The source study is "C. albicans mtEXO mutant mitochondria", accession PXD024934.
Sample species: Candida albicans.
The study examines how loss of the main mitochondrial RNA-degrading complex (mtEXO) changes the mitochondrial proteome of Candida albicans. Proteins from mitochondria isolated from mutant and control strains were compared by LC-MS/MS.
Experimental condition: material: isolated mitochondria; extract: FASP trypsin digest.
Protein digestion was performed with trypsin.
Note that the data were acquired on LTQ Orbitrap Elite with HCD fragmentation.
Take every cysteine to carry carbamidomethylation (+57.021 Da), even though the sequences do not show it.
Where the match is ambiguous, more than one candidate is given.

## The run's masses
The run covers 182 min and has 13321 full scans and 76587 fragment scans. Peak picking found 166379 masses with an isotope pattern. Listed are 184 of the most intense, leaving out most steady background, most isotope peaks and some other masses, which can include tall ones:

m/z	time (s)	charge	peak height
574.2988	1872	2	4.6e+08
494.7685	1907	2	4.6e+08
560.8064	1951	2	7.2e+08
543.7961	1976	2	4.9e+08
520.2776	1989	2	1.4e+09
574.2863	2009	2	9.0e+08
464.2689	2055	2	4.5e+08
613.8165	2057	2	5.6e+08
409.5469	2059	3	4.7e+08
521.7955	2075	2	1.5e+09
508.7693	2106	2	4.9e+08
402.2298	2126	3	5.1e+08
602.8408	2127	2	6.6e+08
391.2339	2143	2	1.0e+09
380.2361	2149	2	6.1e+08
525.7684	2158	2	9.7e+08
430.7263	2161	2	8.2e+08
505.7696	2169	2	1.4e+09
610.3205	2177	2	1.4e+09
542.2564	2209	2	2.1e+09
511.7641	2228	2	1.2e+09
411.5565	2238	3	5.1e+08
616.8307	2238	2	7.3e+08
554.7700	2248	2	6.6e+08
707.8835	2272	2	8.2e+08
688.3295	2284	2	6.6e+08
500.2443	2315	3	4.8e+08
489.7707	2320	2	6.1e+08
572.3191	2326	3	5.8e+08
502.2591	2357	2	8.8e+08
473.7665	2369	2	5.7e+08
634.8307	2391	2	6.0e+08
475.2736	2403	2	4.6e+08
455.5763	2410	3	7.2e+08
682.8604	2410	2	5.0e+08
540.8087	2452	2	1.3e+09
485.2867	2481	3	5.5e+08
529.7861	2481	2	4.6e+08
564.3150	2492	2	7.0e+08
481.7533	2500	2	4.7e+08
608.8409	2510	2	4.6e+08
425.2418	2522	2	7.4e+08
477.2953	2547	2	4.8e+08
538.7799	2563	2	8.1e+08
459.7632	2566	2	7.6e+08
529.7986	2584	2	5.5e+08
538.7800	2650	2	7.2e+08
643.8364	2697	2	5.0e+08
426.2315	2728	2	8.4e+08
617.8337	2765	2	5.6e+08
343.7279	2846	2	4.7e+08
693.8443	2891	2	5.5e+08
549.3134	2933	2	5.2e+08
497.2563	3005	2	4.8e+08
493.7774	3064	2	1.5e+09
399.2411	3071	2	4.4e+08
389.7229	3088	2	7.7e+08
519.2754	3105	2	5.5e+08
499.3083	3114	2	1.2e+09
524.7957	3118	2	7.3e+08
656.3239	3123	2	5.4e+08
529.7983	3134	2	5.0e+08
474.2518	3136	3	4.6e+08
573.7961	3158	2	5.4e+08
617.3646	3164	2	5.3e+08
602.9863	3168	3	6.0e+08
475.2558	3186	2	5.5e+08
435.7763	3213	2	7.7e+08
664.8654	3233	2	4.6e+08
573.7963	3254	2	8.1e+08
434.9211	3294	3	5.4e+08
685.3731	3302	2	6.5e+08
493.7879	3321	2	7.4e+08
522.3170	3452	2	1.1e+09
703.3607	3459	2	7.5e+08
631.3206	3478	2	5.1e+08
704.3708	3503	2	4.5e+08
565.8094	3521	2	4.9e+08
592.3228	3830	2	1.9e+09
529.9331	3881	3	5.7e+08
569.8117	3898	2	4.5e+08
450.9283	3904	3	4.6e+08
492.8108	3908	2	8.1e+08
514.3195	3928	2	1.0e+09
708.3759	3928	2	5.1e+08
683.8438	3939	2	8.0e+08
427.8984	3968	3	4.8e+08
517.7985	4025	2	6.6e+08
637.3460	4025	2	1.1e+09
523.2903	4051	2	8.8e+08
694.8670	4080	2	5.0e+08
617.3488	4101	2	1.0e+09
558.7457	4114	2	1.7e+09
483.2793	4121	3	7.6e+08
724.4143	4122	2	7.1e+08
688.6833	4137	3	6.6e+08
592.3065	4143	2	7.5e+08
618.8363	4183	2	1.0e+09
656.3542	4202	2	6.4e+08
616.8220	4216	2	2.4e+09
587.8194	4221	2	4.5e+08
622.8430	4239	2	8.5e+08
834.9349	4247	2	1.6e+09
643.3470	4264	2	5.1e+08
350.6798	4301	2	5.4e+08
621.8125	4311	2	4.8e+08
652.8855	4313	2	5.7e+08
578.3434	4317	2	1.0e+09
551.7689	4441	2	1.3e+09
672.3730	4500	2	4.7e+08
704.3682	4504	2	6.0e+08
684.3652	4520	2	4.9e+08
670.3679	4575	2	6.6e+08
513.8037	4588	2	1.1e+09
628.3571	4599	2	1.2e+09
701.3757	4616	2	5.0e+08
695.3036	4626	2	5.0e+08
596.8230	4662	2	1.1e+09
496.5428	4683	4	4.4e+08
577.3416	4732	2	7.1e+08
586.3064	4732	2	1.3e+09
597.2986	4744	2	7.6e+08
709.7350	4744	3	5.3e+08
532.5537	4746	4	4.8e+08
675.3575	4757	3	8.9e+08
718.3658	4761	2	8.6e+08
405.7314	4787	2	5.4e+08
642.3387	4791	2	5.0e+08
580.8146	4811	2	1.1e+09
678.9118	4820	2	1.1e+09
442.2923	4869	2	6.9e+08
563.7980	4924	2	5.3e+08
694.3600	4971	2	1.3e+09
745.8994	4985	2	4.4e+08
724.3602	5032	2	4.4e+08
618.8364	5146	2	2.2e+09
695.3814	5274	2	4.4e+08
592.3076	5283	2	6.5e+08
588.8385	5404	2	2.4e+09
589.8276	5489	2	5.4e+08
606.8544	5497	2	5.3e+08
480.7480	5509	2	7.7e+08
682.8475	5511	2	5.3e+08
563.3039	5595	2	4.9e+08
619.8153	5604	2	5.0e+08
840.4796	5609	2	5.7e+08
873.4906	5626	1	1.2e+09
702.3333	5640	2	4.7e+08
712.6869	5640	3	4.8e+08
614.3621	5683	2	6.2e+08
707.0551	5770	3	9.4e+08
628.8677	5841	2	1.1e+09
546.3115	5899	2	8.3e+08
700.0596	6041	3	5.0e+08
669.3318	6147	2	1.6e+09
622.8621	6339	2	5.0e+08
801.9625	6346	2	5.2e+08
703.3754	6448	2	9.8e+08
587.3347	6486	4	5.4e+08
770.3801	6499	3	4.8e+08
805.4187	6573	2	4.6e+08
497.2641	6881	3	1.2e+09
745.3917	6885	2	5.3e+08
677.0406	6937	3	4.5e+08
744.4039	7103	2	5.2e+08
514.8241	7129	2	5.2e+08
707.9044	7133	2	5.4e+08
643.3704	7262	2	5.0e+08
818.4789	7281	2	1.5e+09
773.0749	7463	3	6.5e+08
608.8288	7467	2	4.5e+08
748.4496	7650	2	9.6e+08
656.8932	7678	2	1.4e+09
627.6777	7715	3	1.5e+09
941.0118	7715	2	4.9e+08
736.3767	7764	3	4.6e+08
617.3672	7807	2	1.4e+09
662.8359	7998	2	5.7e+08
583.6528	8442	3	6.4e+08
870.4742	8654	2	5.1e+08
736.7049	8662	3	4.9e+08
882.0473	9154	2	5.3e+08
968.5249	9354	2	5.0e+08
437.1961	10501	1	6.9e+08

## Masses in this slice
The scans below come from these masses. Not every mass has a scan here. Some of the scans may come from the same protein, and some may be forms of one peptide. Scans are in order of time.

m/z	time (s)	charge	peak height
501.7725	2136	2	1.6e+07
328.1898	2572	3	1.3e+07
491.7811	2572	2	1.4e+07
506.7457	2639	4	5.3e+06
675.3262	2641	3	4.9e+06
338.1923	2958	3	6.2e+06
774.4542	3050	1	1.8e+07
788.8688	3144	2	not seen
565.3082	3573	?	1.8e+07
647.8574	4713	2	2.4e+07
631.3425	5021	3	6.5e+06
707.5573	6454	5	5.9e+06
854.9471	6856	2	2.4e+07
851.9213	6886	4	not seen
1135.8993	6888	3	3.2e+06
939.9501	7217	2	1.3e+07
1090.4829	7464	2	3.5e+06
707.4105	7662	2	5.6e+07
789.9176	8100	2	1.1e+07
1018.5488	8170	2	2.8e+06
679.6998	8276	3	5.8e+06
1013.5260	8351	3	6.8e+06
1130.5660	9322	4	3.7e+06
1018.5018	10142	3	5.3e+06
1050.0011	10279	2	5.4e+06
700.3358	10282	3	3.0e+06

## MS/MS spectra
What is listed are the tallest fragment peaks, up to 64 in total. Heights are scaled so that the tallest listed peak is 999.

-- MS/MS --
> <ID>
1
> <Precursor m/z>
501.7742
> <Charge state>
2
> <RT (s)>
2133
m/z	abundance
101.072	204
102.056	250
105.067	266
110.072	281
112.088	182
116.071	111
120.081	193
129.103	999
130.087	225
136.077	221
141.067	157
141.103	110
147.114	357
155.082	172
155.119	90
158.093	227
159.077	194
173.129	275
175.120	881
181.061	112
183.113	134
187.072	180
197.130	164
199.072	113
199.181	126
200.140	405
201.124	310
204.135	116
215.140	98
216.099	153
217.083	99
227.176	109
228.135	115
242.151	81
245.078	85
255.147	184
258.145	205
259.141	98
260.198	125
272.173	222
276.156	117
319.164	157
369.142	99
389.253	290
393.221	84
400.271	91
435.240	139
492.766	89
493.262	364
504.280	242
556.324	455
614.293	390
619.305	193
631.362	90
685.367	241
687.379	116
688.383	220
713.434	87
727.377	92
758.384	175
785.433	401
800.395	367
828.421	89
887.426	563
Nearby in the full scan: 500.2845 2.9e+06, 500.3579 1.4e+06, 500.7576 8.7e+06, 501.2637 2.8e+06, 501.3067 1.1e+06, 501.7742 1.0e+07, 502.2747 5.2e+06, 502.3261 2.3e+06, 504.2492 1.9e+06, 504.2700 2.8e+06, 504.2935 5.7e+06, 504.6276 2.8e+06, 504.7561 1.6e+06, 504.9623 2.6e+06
Peptide matches: {"NIRDDLTR": "99%"}
Identified fragments: 112.088 = imm(R-NH3), 158.093 = y1-NH3, 175.120 = y1, 200.140 = a2, 228.135 = b2, 259.141 = y2-NH3, 389.253 = y3, 492.766 = precursor-H2O²⁺, 493.262 = precursor-NH3²⁺, 504.280 = y4, 614.293 = b5, 619.305 = y5, 727.377 = b6, 758.384 = y6-NH3, 828.421 = b7

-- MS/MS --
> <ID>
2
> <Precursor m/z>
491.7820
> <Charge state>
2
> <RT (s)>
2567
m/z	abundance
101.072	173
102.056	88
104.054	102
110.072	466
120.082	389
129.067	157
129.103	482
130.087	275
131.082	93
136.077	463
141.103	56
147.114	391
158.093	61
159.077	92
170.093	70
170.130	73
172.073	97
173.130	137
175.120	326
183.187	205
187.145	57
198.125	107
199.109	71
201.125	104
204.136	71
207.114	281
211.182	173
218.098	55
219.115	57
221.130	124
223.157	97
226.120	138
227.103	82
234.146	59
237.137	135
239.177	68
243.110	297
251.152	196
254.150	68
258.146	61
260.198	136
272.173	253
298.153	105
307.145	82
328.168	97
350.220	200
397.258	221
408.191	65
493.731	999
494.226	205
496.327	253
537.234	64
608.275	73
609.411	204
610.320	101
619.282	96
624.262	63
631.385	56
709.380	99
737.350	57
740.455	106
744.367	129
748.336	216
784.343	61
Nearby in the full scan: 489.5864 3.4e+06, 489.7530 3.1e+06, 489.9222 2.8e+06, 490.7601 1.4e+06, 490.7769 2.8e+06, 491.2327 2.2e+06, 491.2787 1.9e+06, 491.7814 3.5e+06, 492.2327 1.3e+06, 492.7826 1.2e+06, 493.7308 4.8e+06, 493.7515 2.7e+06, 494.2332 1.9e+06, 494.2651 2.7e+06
Peptide matches: {"AGNMIVHLK": "99%"}
Identified fragments: 101.072 = a2, 104.054 = imm(M), 110.072 = imm(H), 129.067 = b2, 129.103 = y1-H2O, 130.087 = y1-NH3, 147.114 = y1, 243.110 = b3, 260.198 = y2, 350.220 = internal-IVH, 397.258 = y3, 496.327 = y4, 609.411 = y5, 740.455 = y6

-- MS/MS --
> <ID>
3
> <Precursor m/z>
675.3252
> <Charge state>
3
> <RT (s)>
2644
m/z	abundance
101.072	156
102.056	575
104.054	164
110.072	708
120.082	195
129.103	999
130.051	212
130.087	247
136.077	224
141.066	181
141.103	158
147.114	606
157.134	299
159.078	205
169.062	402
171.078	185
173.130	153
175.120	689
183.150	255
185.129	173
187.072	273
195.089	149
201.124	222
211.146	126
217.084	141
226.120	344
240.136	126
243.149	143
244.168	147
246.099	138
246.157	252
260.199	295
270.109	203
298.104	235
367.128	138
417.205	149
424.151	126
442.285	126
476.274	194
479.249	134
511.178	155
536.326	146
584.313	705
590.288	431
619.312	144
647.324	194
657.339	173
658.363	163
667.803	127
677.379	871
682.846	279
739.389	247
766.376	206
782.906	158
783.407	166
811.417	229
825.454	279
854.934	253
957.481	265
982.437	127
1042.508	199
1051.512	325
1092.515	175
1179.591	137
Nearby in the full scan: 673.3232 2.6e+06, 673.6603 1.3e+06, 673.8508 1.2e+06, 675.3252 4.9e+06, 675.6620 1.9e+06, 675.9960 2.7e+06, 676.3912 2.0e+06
Peptide matches: {"EGESGSIANKGDIDDFNKK": "99%"}
Identified fragments: 102.056 = a1, 120.082 = imm(F), 129.103 = y1-H2O, 130.087 = y1-NH3, 147.114 = y1, 159.078 = a2, 169.062 = b2-H2O, 187.072 = b2, 298.104 = b3-H2O, 536.326 = y4, 647.324 = y11²⁺, 682.846 = y12²⁺, 739.389 = y13²⁺, 766.376 = y6, 782.906 = y14²⁺, 783.407 = y14²⁺+i, 811.417 = y15²⁺, 854.934 = y16²⁺, 1051.512 = y9

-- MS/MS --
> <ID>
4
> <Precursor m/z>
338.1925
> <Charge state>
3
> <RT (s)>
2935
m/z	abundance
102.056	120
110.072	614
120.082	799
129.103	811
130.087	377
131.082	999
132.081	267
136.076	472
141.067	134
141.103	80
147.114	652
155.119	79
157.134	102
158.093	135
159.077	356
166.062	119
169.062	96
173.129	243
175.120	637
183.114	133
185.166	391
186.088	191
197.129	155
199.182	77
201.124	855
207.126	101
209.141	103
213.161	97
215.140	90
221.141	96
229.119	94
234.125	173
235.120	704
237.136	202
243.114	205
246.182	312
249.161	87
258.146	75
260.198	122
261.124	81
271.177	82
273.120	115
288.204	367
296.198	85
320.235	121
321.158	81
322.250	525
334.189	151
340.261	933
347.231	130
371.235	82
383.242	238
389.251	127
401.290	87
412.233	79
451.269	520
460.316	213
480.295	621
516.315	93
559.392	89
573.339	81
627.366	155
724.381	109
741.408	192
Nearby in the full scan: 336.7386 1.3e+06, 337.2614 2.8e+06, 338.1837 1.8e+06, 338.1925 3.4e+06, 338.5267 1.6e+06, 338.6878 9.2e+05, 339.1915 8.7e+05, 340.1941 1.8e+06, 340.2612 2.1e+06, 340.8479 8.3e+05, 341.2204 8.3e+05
Peptide matches: {"LSANFPHVK": "99%"}
Identified fragments: 110.072 = imm(H), 120.082 = imm(F), 129.103 = y1-H2O, 130.087 = y1-NH3, 147.114 = y1, 173.129 = a2, 183.114 = b2-H2O, 201.124 = b2, 246.182 = y2, 273.120 = internal-SAN, 334.189 = internal-PHV, 383.242 = y3, 480.295 = y4, 627.366 = y5, 724.381 = y6-NH3, 741.408 = y6

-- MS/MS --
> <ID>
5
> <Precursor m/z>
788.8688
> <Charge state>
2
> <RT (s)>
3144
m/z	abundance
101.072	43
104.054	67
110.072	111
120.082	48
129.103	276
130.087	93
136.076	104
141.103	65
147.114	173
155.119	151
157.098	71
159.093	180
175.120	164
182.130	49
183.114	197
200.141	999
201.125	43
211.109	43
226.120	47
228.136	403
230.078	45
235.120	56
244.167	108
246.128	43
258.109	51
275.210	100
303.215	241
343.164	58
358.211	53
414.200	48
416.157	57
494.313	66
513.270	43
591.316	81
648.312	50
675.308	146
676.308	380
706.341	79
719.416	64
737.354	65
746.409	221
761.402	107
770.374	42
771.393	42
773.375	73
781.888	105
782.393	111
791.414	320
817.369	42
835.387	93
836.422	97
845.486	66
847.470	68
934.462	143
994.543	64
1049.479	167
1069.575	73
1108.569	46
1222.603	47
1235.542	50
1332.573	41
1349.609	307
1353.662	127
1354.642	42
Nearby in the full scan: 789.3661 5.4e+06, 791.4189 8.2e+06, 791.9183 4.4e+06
Peptide matches: {"NIGGWDVEDNSDKK": "99%"}
Identified fragments: 129.103 = y1-H2O, 130.087 = y1-NH3, 147.114 = y1, 159.093 = imm(W), 200.141 = a2, 211.109 = b2-NH3, 228.136 = b2, 230.078 = internal-DN, 275.210 = y2, 416.157 = internal-GGWD, 591.316 = y5, 675.308 = y12²⁺, 706.341 = y6, 817.369 = y7-H2O, 835.387 = y7, 934.462 = y8, 1049.479 = y9, 1332.573 = y12-NH3, 1349.609 = y12

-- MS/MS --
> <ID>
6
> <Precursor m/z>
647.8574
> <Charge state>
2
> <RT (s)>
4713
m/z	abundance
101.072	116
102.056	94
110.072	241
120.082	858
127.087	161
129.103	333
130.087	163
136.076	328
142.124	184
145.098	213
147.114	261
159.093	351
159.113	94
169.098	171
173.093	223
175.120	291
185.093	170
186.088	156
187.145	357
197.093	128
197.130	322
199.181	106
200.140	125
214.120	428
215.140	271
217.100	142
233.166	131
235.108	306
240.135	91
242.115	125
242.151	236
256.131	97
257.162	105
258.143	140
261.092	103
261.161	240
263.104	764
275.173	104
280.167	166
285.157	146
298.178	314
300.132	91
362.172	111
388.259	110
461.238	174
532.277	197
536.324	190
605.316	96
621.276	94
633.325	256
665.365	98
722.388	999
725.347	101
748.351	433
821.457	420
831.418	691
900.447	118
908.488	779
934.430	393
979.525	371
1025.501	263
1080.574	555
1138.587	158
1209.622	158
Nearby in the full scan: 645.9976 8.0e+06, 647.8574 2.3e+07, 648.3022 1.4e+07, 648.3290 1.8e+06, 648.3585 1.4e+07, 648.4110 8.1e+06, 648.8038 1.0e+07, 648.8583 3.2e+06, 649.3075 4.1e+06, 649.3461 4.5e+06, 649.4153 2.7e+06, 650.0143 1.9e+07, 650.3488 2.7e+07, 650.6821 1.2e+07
Peptide matches: {"LTTASVGETFIR": "99%"}
Identified fragments: 102.056 = imm(E), 120.082 = imm(F), 175.120 = y1, 187.145 = a2, 197.130 = b2-H2O, 215.140 = b2, 298.178 = b3-H2O, 532.277 = y10-NH3²⁺, 536.324 = y4, 665.365 = y5, 722.388 = y6, 821.457 = y7, 908.488 = y8, 979.525 = y9, 1080.574 = y10

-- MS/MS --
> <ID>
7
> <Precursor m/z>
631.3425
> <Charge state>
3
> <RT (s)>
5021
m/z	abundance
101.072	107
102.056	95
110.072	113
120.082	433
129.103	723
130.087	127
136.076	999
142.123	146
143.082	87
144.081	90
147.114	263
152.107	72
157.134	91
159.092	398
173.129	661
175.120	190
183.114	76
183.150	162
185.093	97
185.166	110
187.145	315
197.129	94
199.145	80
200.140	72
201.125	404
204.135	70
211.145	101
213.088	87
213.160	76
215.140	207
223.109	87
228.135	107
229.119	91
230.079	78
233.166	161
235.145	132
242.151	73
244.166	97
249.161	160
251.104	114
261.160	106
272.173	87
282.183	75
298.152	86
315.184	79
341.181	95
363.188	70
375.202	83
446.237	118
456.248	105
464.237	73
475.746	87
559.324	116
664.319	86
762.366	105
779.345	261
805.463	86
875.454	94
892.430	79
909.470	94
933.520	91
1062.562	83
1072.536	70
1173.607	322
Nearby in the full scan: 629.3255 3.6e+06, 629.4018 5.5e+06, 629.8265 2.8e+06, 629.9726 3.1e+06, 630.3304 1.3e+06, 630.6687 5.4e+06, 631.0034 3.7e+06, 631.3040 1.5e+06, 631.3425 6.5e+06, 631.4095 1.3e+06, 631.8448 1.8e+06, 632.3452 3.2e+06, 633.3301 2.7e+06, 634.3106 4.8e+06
Peptide matches: {"LTTSWKPLAIDEATSEK as its M+2 isotope": "99%"}
Identified fragments: 102.056 = imm(E), 129.103 = y1-H2O, 130.087 = y1-NH3, 147.114 = y1, 159.092 = imm(W), 187.145 = a2, 197.129 = b2-H2O, 215.140 = b2, 282.183 = internal-PLA, 363.188 = y3, 464.237 = y4, 664.319 = y6, 779.345 = y7, 892.430 = y8, 1173.607 = y11

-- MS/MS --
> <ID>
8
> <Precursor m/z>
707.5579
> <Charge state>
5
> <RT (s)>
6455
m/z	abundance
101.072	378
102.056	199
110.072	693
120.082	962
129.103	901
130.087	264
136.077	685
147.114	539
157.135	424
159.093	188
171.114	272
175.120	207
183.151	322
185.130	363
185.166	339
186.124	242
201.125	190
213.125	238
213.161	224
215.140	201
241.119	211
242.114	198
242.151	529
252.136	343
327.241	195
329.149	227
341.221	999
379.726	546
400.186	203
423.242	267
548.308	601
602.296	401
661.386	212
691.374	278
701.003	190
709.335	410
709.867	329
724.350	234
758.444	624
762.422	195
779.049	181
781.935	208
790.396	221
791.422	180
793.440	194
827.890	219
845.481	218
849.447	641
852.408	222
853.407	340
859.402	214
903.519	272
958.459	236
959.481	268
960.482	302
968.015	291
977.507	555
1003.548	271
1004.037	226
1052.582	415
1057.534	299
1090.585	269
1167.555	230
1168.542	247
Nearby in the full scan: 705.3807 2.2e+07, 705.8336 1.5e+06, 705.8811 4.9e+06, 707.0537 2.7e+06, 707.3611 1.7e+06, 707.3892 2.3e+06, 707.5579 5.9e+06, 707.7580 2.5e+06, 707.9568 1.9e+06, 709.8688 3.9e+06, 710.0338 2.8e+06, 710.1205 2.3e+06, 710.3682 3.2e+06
Peptide matches: {"GGQFEKPDVYVHTLFDEHAYPSGISPISEGKK as its M+1 isotope": "90%"}
Identified fragments: 101.072 = imm(Q), 102.056 = imm(E), 110.072 = imm(H), 120.082 = imm(F), 129.103 = y1-H2O, 130.087 = y1-NH3, 136.077 = imm(Y), 147.114 = y1, 242.114 = internal-PSG, 379.726 = y7²⁺, 423.242 = y8²⁺, 548.308 = y5, 602.296 = b11-NH3²⁺, 661.386 = y6, 724.350 = b19³⁺, 758.444 = y7, 845.481 = y8, 859.402 = b8, 958.459 = b9, 1167.555 = b20²⁺

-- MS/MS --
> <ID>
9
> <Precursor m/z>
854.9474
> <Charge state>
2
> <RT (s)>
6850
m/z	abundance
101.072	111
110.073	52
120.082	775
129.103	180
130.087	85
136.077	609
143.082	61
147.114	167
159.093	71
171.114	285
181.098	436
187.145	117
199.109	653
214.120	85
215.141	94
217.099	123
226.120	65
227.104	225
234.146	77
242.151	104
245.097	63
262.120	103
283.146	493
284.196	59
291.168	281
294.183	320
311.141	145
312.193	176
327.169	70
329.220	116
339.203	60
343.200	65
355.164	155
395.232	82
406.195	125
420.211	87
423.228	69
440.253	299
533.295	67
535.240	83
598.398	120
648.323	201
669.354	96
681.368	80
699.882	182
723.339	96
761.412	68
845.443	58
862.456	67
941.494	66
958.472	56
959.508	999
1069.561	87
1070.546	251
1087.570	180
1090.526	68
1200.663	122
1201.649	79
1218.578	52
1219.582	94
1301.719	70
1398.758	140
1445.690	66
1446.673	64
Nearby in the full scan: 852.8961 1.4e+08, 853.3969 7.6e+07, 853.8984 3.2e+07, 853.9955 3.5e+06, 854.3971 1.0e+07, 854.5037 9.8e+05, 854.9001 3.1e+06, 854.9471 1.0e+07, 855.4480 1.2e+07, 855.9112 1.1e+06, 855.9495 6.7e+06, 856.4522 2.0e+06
Peptide matches: {"YFPTIQPTILEDGSK": "99%"}
Identified fragments: 101.072 = imm(Q), 120.082 = imm(F), 129.103 = y1-H2O, 130.087 = y1-NH3, 136.077 = imm(Y), 147.114 = y1, 171.114 = internal-PT-CO, 181.098 = internal-PT-H2O, 187.145 = internal-TI-CO, 199.109 = internal-PT, 215.141 = internal-TI, 226.120 = internal-QP, 234.146 = y2, 242.151 = internal-IQ, 283.146 = a2, 291.168 = y3, 294.183 = internal-PTI-H2O, 311.141 = b2, 312.193 = internal-PTI, 327.169 = internal-QPT, 339.203 = internal-IQP, 343.200 = internal-TIQ, 406.195 = y4, 440.253 = internal-PTIQ, 535.240 = y5, 648.323 = y6, 669.354 = internal-PTILED, 699.882 = y13²⁺, 761.412 = y7, 862.456 = y8, 941.494 = y9-H2O, 959.508 = y9, 1069.561 = y10-H2O, 1070.546 = y10-NH3, 1087.570 = y10, 1200.663 = y11, 1398.758 = y13

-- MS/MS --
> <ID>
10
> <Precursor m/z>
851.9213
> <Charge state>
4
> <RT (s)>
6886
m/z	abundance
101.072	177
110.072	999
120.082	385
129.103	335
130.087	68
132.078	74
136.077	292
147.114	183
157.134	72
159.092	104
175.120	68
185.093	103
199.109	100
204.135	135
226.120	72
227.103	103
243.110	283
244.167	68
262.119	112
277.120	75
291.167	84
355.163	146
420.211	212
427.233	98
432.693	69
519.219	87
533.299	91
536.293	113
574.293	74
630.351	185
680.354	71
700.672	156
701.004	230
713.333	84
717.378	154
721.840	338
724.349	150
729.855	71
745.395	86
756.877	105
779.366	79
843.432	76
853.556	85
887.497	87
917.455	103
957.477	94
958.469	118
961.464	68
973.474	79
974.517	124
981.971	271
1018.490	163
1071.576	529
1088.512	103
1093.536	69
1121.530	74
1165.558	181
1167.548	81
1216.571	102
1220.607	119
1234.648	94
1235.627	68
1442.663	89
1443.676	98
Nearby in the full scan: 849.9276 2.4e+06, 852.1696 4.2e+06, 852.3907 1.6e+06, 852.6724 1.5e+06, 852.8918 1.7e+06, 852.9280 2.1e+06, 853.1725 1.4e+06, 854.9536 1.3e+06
Peptide matches: {"GGQFEKPDVYVHTLFDEHAYPSGISPISEGK": "99%"}
Identified fragments: 101.072 = imm(Q), 110.072 = imm(H), 120.082 = imm(F), 129.103 = y1-H2O, 130.087 = y1-NH3, 136.077 = imm(Y), 147.114 = y1, 185.093 = internal-PS, 204.135 = y2, 243.110 = b3, 277.120 = internal-FE, 420.211 = y4, 519.219 = b5, 533.299 = y5, 536.293 = y11²⁺, 574.293 = internal-PDVYV, 630.351 = y6, 700.672 = b18³⁺, 701.004 = b18³⁺+i, 717.378 = y7, 724.349 = b19³⁺, 729.855 = b13²⁺, 887.497 = y9, 917.455 = b16²⁺, 957.477 = y10-NH3, 958.469 = b9, 973.474 = b17-NH3²⁺, 974.517 = y10, 981.971 = b17²⁺, 1071.576 = y11, 1093.536 = a10, 1121.530 = b10, 1167.548 = b20²⁺, 1220.607 = b11, 1234.648 = y12
Likely interfering peptide: FNPEQMNYFLEGSK (2+, m/z 852.39): 262.119 = b2, 291.167 = y3, 843.432 = y7, 1088.512 = y9, 1216.571 = y10, 1442.663 = y12

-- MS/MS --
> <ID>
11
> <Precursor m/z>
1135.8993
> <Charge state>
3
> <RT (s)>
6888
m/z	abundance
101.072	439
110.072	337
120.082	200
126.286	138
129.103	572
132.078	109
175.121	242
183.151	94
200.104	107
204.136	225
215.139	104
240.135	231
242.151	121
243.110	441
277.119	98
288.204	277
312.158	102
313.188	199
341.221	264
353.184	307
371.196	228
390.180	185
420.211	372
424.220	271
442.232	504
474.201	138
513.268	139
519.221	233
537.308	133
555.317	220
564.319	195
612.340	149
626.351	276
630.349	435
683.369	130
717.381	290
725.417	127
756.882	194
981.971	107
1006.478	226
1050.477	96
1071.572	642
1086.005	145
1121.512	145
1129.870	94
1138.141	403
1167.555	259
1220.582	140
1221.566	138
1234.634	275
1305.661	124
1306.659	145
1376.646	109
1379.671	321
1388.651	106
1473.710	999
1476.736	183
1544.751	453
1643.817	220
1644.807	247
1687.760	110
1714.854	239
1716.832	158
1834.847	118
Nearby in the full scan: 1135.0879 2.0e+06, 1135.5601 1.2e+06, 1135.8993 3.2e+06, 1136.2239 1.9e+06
Peptide matches: {"GGQFEKPDVYVHTLFDEHAYPSGISPISEGK as its M+1 isotope": "90%"}
Identified fragments: 101.072 = imm(Q), 110.072 = imm(H), 120.082 = imm(F), 129.103 = y1-H2O, 204.136 = y2, 243.110 = b3, 312.158 = internal-PDV, 390.180 = b4, 420.211 = y4, 442.232 = internal-PSGIS, 519.221 = b5, 612.340 = y6-H2O, 630.349 = y6, 717.381 = y7, 981.971 = b17²⁺, 1071.572 = y11, 1086.005 = b19²⁺, 1121.512 = b10, 1129.870 = precursor-NH3³⁺, 1167.555 = b20²⁺, 1220.582 = b11, 1234.634 = y12, 1305.661 = y13, 1306.659 = y13+i, 1379.671 = y25²⁺

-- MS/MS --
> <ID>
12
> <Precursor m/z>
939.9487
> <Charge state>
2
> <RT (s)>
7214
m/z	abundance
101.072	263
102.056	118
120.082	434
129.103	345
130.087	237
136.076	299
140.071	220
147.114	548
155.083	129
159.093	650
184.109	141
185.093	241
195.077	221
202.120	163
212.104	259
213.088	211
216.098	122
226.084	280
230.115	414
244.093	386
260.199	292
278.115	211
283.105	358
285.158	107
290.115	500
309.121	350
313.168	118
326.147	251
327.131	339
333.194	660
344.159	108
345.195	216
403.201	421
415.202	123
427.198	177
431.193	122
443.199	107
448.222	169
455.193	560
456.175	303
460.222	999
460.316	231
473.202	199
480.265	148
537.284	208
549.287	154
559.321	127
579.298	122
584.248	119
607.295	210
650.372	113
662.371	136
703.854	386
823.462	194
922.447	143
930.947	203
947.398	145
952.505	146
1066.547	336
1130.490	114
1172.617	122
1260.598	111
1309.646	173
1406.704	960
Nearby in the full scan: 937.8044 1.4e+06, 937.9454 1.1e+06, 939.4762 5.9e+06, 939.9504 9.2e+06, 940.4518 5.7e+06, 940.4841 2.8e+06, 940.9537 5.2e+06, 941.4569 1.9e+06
Peptide matches: {"QTNEPGWNESFESLIK": "99%"}
Identified fragments: 101.072 = a1, 102.056 = imm(E), 120.082 = imm(F), 129.103 = y1-H2O, 130.087 = y1-NH3, 147.114 = y1, 155.083 = internal-PG, 159.093 = imm(W), 202.120 = a2, 212.104 = b2-H2O, 213.088 = b2-NH3, 216.098 = internal-TN, 226.084 = internal-NE-H2O, 230.115 = b2, 244.093 = internal-NE, 260.199 = y2, 326.147 = b3-H2O, 327.131 = b3-NH3, 344.159 = b3, 455.193 = b4-H2O, 456.175 = b4-NH3, 460.316 = y4, 473.202 = b4, 584.248 = internal-PGWNE, 703.854 = y12²⁺, 823.462 = y7, 930.947 = precursor-H2O²⁺, 952.505 = y8, 1066.547 = y9, 1309.646 = y11, 1406.704 = y12

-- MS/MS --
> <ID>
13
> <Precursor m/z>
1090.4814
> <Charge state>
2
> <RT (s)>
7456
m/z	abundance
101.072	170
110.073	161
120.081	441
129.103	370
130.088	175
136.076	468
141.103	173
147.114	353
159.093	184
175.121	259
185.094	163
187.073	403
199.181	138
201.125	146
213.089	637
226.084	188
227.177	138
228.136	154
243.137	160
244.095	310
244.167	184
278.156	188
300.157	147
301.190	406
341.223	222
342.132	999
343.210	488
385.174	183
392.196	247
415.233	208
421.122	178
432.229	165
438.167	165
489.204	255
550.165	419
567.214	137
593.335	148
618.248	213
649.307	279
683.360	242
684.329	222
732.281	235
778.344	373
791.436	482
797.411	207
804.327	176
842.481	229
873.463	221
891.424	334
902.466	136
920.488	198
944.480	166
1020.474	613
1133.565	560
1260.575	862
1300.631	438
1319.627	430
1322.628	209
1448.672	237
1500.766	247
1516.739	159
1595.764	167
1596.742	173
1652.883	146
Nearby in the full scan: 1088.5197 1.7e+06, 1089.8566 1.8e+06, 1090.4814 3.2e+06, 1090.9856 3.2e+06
Peptide matches: {"ENPDEFEWIEIENEQMK": "99%"}
Identified fragments: 101.072 = imm(Q), 120.081 = imm(F), 129.103 = y1-H2O, 130.088 = y1-NH3, 147.114 = y1, 159.093 = imm(W), 226.084 = b2-H2O, 244.095 = b2, 278.156 = y2, 342.132 = internal-PDE, 438.167 = b4-H2O, 489.204 = internal-PDEF, 567.214 = b5-H2O, 618.248 = internal-PDEFE, 649.307 = y5, 732.281 = b6, 778.344 = y6, 804.327 = internal-PDEFEW, 891.424 = y7, 1020.474 = y8, 1133.565 = y9, 1319.627 = y10, 1448.672 = y11, 1595.764 = y12

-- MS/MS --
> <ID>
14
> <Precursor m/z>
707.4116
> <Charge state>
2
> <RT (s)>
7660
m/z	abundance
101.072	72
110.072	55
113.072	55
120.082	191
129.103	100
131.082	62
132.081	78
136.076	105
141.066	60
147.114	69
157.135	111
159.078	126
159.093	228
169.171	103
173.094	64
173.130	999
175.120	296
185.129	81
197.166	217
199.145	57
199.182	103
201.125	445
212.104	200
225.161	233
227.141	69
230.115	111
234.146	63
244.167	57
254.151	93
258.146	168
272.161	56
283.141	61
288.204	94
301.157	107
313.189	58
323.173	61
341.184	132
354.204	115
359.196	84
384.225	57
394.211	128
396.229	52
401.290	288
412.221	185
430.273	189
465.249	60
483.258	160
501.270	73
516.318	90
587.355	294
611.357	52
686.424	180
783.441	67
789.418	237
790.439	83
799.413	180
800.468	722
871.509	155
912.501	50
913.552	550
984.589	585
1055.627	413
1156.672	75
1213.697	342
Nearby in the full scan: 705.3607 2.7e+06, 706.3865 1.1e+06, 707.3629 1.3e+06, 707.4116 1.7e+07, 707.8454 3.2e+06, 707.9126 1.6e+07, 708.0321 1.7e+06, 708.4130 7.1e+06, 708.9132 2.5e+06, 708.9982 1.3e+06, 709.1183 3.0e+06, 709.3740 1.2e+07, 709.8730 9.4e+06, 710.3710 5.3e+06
Peptide matches: {"SLGTAAINVADILR": "99%"}
Identified fragments: 131.082 = internal-GT-CO, 141.066 = internal-GT-H2O, 157.135 = internal-AI-CO, 159.078 = internal-GT, 173.094 = internal-TA, 173.130 = a2, 175.120 = y1, 185.129 = internal-AI, 201.125 = b2, 212.104 = internal-GTA-H2O, 230.115 = internal-GTA, 254.151 = internal-LGT-H2O, 258.146 = b3, 272.161 = internal-LGT, 288.204 = y2, 341.184 = b4-H2O, 359.196 = b4, 401.290 = y3, 412.221 = b5-H2O, 483.258 = b6-H2O, 501.270 = b6, 516.318 = y4, 587.355 = y5, 686.424 = y6, 783.441 = y7-NH3, 800.468 = y7, 913.552 = y8, 984.589 = y9, 1055.627 = y10, 1156.672 = y11, 1213.697 = y12

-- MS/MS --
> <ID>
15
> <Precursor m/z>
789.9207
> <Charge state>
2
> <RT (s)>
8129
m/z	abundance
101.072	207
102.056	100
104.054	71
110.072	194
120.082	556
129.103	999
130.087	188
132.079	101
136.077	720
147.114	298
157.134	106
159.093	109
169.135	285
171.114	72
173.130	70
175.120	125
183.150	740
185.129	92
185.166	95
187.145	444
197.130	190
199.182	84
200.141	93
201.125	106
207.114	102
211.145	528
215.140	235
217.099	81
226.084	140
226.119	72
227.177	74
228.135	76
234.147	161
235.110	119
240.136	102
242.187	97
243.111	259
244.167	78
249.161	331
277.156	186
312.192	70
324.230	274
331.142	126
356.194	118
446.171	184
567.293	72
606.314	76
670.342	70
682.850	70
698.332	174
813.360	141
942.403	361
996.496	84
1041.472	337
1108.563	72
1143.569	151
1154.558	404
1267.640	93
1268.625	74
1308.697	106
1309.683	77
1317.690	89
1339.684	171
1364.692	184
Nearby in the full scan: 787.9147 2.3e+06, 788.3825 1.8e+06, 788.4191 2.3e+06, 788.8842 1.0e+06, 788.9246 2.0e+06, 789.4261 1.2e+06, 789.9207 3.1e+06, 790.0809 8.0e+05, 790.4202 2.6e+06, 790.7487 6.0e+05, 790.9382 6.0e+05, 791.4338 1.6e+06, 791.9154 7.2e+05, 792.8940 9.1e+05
Peptide matches: {"TLPILVEDMSFTGR": "99%"}
Identified fragments: 102.056 = imm(E), 104.054 = imm(M), 120.082 = imm(F), 175.120 = y1, 187.145 = a2, 197.130 = b2-H2O, 215.140 = b2, 312.192 = b3, 324.230 = internal-LPI, 567.293 = y5, 682.850 = y12²⁺, 698.332 = y6, 813.360 = y7, 942.403 = y8, 1041.472 = y9, 1154.558 = y10, 1267.640 = y11, 1364.692 = y12

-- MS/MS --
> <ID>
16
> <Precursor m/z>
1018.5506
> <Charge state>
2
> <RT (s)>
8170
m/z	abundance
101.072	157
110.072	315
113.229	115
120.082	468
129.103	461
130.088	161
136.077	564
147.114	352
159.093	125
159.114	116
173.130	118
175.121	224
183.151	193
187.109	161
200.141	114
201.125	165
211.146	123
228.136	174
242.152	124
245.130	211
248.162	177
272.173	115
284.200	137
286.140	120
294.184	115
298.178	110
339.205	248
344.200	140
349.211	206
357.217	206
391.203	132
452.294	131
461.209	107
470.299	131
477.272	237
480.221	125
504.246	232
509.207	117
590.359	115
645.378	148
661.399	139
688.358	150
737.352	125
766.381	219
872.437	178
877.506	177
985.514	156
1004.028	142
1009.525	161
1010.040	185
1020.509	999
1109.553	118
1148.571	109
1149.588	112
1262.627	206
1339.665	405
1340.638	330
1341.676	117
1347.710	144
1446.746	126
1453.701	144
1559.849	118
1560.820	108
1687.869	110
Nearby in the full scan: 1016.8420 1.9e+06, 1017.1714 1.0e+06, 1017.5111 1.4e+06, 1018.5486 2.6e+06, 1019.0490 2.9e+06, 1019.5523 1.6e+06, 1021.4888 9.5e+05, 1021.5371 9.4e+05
Peptide matches: {"SVIGLLNPYAEIYVNNEK": "90%"}
Identified fragments: 129.103 = y1-H2O, 130.088 = y1-NH3, 136.077 = imm(Y), 147.114 = y1, 159.114 = a2, 187.109 = b2, 284.200 = internal-IGL, 339.205 = b4-H2O, 357.217 = b4, 452.294 = b5-H2O, 461.209 = internal-PYAE, 470.299 = b5, 504.246 = y4, 737.352 = internal-PYAEIY, 766.381 = y6, 1010.040 = precursor-NH3²⁺, 1339.665 = y11, 1453.701 = y12

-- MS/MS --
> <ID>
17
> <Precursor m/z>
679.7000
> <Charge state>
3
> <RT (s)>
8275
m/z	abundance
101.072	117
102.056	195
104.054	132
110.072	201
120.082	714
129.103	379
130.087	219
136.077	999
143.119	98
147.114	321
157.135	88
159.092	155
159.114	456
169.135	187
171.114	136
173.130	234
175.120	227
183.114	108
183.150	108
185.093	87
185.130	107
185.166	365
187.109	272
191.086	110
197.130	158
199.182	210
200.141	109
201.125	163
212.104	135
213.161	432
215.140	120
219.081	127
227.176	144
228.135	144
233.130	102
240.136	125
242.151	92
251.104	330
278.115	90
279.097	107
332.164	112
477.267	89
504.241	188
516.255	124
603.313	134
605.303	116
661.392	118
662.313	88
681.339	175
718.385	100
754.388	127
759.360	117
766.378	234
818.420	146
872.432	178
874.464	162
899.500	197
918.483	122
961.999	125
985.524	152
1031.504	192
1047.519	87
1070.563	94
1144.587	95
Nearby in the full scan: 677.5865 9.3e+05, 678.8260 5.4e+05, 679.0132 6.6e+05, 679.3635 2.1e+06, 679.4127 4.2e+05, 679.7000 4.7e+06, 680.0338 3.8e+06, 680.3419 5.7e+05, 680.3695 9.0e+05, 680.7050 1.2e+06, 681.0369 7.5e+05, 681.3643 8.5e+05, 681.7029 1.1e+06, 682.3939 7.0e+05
Peptide matches: {"SVIGLLNPYAEIYVNNEK as its M+1 isotope": "85%"}
Identified fragments: 102.056 = imm(E), 129.103 = y1-H2O, 130.087 = y1-NH3, 136.077 = imm(Y), 147.114 = y1, 159.114 = a2, 187.109 = b2, 332.164 = internal-PYA, 504.241 = y4, 603.313 = y5, 766.378 = y6

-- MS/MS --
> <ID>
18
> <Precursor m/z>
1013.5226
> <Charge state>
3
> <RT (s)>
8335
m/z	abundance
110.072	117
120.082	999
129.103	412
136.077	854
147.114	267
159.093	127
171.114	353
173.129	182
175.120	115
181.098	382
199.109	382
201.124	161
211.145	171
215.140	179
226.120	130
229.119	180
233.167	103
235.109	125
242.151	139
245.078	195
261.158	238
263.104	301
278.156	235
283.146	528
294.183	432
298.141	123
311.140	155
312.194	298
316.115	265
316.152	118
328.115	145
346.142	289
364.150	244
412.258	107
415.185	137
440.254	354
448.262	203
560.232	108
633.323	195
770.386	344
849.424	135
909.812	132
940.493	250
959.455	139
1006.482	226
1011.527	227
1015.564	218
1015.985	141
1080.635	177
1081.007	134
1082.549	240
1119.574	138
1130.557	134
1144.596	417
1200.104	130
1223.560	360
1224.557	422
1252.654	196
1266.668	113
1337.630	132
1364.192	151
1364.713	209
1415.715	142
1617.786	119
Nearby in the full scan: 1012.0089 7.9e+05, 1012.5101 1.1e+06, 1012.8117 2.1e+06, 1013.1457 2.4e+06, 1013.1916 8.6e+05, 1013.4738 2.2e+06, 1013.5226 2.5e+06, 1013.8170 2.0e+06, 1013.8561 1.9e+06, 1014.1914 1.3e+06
Peptide matches: {"YFPTIQPTILEDGSKEVITDNEVGIMK as its M+1 isotope": "65%", "YFPTIQ(deam)PTILEDGSKEVITDNEVGIMK": "25%"}
A deamidated peptide is hard to tell from a heavier isotope of the unmodified one.
Identified fragments for the leading candidate: 120.082 = imm(F), 129.103 = y1-H2O, 136.077 = imm(Y), 147.114 = y1, 278.156 = y2, 283.146 = a2, 294.183 = internal-PTI-H2O, 311.140 = b2, 312.194 = internal-PTI, 415.185 = internal-LEDG, 440.254 = internal-PTIQ, 448.262 = y4, 909.812 = y25³⁺, 1006.482 = y9, 1119.574 = y10, 1144.596 = y21²⁺, 1200.104 = y22-NH3²⁺

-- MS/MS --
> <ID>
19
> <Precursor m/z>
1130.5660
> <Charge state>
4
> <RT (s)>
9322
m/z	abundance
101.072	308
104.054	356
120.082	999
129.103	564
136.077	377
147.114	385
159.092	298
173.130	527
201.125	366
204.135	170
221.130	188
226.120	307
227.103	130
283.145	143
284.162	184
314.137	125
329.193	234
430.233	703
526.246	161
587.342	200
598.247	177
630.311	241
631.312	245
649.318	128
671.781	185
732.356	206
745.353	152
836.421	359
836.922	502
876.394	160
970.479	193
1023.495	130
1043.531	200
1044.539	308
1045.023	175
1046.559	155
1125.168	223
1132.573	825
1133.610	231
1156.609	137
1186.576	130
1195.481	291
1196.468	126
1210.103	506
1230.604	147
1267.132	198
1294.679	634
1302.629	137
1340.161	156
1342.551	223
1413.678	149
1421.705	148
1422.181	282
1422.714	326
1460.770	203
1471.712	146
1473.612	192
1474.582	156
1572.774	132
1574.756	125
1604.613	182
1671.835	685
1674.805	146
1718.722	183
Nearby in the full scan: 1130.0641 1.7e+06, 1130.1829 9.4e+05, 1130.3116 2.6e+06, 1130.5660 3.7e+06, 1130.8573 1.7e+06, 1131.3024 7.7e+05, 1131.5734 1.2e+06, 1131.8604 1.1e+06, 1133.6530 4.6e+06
Peptide matches: {"TVTFAETVNPQWNSVYFLPVANEHQHYLLQIMDAEPEGK as its M+3 isotope": "65%", "TVTFAETVN(deam)PQWNSVYFLPVANEHQHYLLQIMDAEPEGK as its M+2 isotope": "10%", "TVTFAETVNPQWN(deam)SVYFLPVANEHQHYLLQIMDAEPEGK as its M+2 isotope": "10%"}
A deamidated peptide is hard to tell from a heavier isotope of the unmodified one.
Identified fragments for the leading candidate: 101.072 = imm(Q), 104.054 = imm(M), 120.082 = imm(F), 129.103 = y1-H2O, 136.077 = imm(Y), 147.114 = y1, 159.092 = imm(W), 173.130 = a2, 201.125 = b2, 204.135 = y2, 284.162 = b3-H2O, 430.233 = y4, 526.246 = internal-NPQW, 630.311 = y6, 631.312 = b6-H2O, 649.318 = b6, 732.356 = b7-H2O, 745.353 = y13-NH3²⁺, 1210.103 = y21²⁺, 1230.604 = y11, 1340.161 = y23²⁺, 1421.705 = y24²⁺, 1471.712 = b13-NH3, 1674.805 = b15

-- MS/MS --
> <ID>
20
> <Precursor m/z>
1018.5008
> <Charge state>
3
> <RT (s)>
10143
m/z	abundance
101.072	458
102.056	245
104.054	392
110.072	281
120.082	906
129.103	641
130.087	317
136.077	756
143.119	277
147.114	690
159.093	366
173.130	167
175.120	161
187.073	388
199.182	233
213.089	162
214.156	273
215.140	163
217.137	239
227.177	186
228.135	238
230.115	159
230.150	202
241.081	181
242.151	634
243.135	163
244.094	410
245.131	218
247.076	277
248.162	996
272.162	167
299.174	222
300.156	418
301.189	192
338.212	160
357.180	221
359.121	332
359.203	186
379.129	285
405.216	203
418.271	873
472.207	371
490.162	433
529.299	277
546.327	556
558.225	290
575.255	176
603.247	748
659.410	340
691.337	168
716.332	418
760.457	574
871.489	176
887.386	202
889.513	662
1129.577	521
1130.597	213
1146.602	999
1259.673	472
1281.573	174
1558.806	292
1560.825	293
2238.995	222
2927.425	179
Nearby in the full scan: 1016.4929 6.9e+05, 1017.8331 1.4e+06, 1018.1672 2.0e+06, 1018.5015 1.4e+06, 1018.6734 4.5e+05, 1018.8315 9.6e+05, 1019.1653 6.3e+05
Peptide matches: {"MDDQLIGNCEFGLGELLQEETIQGITK as its M+2 isotope": "98%"}
Identified fragments: 101.072 = imm(Q), 102.056 = imm(E), 104.054 = imm(M), 120.082 = imm(F), 129.103 = y1-H2O, 130.087 = y1-NH3, 147.114 = y1, 187.073 = internal-GE, 199.182 = internal-LI-CO, 214.156 = internal-QL-CO, 215.140 = internal-TI, 227.177 = internal-LI, 228.135 = internal-GLG, 230.150 = y2-H2O, 242.151 = internal-QL, 243.135 = internal-EL, 244.094 = internal-DQ, 247.076 = b2, 248.162 = y2, 272.162 = internal-GIT, 299.174 = internal-IQG, 300.156 = internal-LGE, 357.180 = internal-DQL, 359.121 = internal-DDQ, 418.271 = y4, 472.207 = internal-DDQL, 490.162 = b4, 529.299 = y5-NH3, 546.327 = y5, 575.255 = a5, 603.247 = b5, 659.410 = y6, 716.332 = b6, 760.457 = y7, 871.489 = y8-H2O, 887.386 = b8, 1129.577 = y10-NH3, 1146.602 = y10

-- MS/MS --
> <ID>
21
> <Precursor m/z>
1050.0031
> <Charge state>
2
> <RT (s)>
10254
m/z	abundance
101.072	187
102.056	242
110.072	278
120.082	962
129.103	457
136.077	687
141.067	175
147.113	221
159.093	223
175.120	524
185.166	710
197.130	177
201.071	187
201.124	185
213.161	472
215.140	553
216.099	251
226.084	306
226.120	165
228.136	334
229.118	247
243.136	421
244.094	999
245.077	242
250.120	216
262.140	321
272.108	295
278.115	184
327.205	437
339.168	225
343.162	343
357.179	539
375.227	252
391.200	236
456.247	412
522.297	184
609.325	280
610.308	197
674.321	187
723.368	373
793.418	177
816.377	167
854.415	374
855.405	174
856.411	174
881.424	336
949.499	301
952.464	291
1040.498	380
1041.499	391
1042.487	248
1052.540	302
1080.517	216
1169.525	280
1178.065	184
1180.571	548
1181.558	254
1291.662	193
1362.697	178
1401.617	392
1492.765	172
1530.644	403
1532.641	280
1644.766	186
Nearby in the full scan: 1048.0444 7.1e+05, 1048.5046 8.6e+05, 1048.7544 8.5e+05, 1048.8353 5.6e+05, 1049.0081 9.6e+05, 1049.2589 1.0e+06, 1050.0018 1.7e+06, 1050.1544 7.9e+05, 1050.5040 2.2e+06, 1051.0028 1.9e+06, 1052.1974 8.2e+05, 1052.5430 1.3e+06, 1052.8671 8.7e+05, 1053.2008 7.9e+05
Peptide matches: {"LVNELETMEWMNSFLDK": "99%"}
Identified fragments: 102.056 = imm(E), 120.082 = imm(F), 129.103 = y1-H2O, 147.113 = y1, 159.093 = imm(W), 185.166 = a2, 213.161 = b2, 262.140 = y2, 327.205 = b3, 339.168 = internal-NEL-H2O, 343.162 = internal-VNE, 357.179 = internal-NEL, 375.227 = y3, 456.247 = b4, 522.297 = y4, 609.325 = y5, 723.368 = y6, 854.415 = y7, 1040.498 = y8, 1041.499 = precursor-NH3²⁺, 1042.487 = b9-NH3, 1169.525 = y9, 1401.617 = y11, 1530.644 = y12

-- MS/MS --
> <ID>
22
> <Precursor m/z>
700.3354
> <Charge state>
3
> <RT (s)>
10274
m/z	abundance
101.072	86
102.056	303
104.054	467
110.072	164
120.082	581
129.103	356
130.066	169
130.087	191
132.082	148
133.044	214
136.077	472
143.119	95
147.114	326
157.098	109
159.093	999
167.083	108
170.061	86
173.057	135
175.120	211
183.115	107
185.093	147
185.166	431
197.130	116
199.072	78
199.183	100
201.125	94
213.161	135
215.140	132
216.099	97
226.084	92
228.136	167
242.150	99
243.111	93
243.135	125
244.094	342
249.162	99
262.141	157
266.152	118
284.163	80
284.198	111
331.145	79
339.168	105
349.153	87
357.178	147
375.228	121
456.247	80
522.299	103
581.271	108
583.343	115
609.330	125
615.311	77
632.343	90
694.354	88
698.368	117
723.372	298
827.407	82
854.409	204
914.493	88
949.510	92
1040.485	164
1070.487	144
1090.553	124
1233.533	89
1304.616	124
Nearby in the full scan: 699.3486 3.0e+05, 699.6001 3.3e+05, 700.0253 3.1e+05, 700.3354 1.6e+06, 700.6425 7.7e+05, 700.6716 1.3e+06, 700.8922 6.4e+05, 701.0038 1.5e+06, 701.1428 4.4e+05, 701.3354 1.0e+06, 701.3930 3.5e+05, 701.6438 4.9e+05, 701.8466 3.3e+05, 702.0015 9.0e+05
Same neutral mass as scan 21, in a different charge state and at about the same time. The peaks in common include scan 21's y1, y2, y3, y4, y5, y6, y7 and y8.
Peptide matches: {"LVNELETMEWMNSFLDK": "99%"}
Identified fragments: 102.056 = imm(E), 104.054 = imm(M), 120.082 = imm(F), 129.103 = y1-H2O, 130.087 = y1-NH3, 147.114 = y1, 159.093 = imm(W), 185.166 = a2, 213.161 = b2, 215.140 = internal-EL-CO, 216.099 = internal-NE-CO, 226.084 = internal-NE-H2O, 243.135 = internal-EL, 244.094 = internal-NE, 262.141 = y2, 339.168 = internal-NEL-H2O, 349.153 = internal-NSF, 357.178 = internal-NEL, 375.228 = y3, 456.247 = b4, 522.299 = y4, 609.330 = y5, 698.368 = b6, 723.372 = y6, 854.409 = y7, 1040.485 = y8

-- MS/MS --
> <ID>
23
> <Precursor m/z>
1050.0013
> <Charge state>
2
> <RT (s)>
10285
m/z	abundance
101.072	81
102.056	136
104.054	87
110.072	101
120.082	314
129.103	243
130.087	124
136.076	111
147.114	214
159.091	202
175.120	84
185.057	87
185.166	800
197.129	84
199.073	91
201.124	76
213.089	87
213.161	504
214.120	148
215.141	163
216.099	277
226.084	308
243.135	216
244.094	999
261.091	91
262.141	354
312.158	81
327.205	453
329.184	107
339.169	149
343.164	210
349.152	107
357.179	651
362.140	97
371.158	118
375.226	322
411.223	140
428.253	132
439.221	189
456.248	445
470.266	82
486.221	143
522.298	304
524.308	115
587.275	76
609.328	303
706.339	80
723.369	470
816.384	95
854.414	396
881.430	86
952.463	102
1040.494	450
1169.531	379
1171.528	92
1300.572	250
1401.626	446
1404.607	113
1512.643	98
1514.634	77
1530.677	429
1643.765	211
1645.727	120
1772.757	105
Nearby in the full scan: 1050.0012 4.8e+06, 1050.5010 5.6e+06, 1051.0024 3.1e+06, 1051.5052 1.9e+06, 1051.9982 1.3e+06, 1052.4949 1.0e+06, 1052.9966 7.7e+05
Same precursor as scan 21. The peaks in common include scan 21's y4, y5, y6, y7, y8, y9, y11 and y12.
Peptide matches: {"LVNELETMEWMNSFLDK": "99%"}
Identified fragments: 102.056 = imm(E), 104.054 = imm(M), 120.082 = imm(F), 129.103 = y1-H2O, 130.087 = y1-NH3, 147.114 = y1, 159.091 = imm(W), 185.166 = a2, 213.161 = b2, 214.120 = internal-VN, 215.141 = internal-EL-CO, 216.099 = internal-NE-CO, 226.084 = internal-NE-H2O, 243.135 = internal-EL, 244.094 = internal-NE, 261.091 = internal-ME, 262.141 = y2, 327.205 = b3, 339.169 = internal-NEL-H2O, 343.164 = internal-VNE, 349.152 = internal-NSF, 357.179 = internal-NEL, 362.140 = internal-ETM, 375.226 = y3, 428.253 = a4, 439.221 = b4-NH3, 456.248 = b4, 486.221 = internal-NELE, 522.298 = y4, 609.328 = y5, 706.339 = y6-NH3, 723.369 = y6, 854.414 = y7, 1040.494 = y8, 1169.531 = y9, 1300.572 = y10, 1401.626 = y11, 1530.677 = y12, 1643.765 = y13

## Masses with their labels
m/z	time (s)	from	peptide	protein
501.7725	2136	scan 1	NIRDDLTR	RPL6B
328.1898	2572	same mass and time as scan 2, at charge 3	AGNMIVHLK	RPL6B
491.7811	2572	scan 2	AGNMIVHLK	RPL6B
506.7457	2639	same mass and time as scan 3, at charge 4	EGESGSIANKGDIDDFNKK	RPL6B
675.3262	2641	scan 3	EGESGSIANKGDIDDFNKK	RPL6B
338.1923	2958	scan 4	LSANFPHVK	RPL6B
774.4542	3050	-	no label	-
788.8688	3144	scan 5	NIGGWDVEDNSDKK	RPL6B
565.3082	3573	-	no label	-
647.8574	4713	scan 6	LTTASVGETFIR	RPL6B
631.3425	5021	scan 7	LTTSWKPLAIDEATSEK as its M+2 isotope	RPL6B
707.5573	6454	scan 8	GGQFEKPDVYVHTLFDEHAYPSGISPISEGKK as its M+1 isotope	RPL6B
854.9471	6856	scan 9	YFPTIQPTILEDGSK	RPL6B
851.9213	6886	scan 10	GGQFEKPDVYVHTLFDEHAYPSGISPISEGK	RPL6B
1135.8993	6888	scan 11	GGQFEKPDVYVHTLFDEHAYPSGISPISEGK as its M+1 isotope	RPL6B
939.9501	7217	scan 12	QTNEPGWNESFESLIK	RPL6B
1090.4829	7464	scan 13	ENPDEFEWIEIENEQMK	RPL6B
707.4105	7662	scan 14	SLGTAAINVADILR	RPL6B
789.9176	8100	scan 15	TLPILVEDMSFTGR	RPL6B
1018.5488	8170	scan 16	SVIGLLNPYAEIYVNNEK	RPL6B
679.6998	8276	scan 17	SVIGLLNPYAEIYVNNEK as its M+1 isotope	RPL6B
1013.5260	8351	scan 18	YFPTIQPTILEDGSKEVITDNEVGIMK as its M+1 isotope (uncertain)	RPL6B
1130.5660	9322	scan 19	TVTFAETVNPQWNSVYFLPVANEHQHYLLQIMDAEPEGK as its M+3 isotope (uncertain)	RPL6B
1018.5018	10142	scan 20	MDDQLIGNCEFGLGELLQEETIQGITK as its M+2 isotope	RPL6B
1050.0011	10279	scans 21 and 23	LVNELETMEWMNSFLDK	RPL6B
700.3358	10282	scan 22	LVNELETMEWMNSFLDK	RPL6B

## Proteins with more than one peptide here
- Scans 1, 2, 3, 4, 5, 6, 7, 8, 9, 10, 11, 12, 13, 14, 15, 16, 17, 18, 19, 20, 21, 22 and 23: 19 peptides of 60S ribosomal protein L6 (RPL6B, A0A8H6C0P1). These scans cover residues 16-34, 80-93, 162-169, 176-192, 296-309, 316-324, 478-504, 522-548, 562-579, 588-603, 660-676, 721-759, 762-775, 854-870 and 887-939 of its 1569 residues.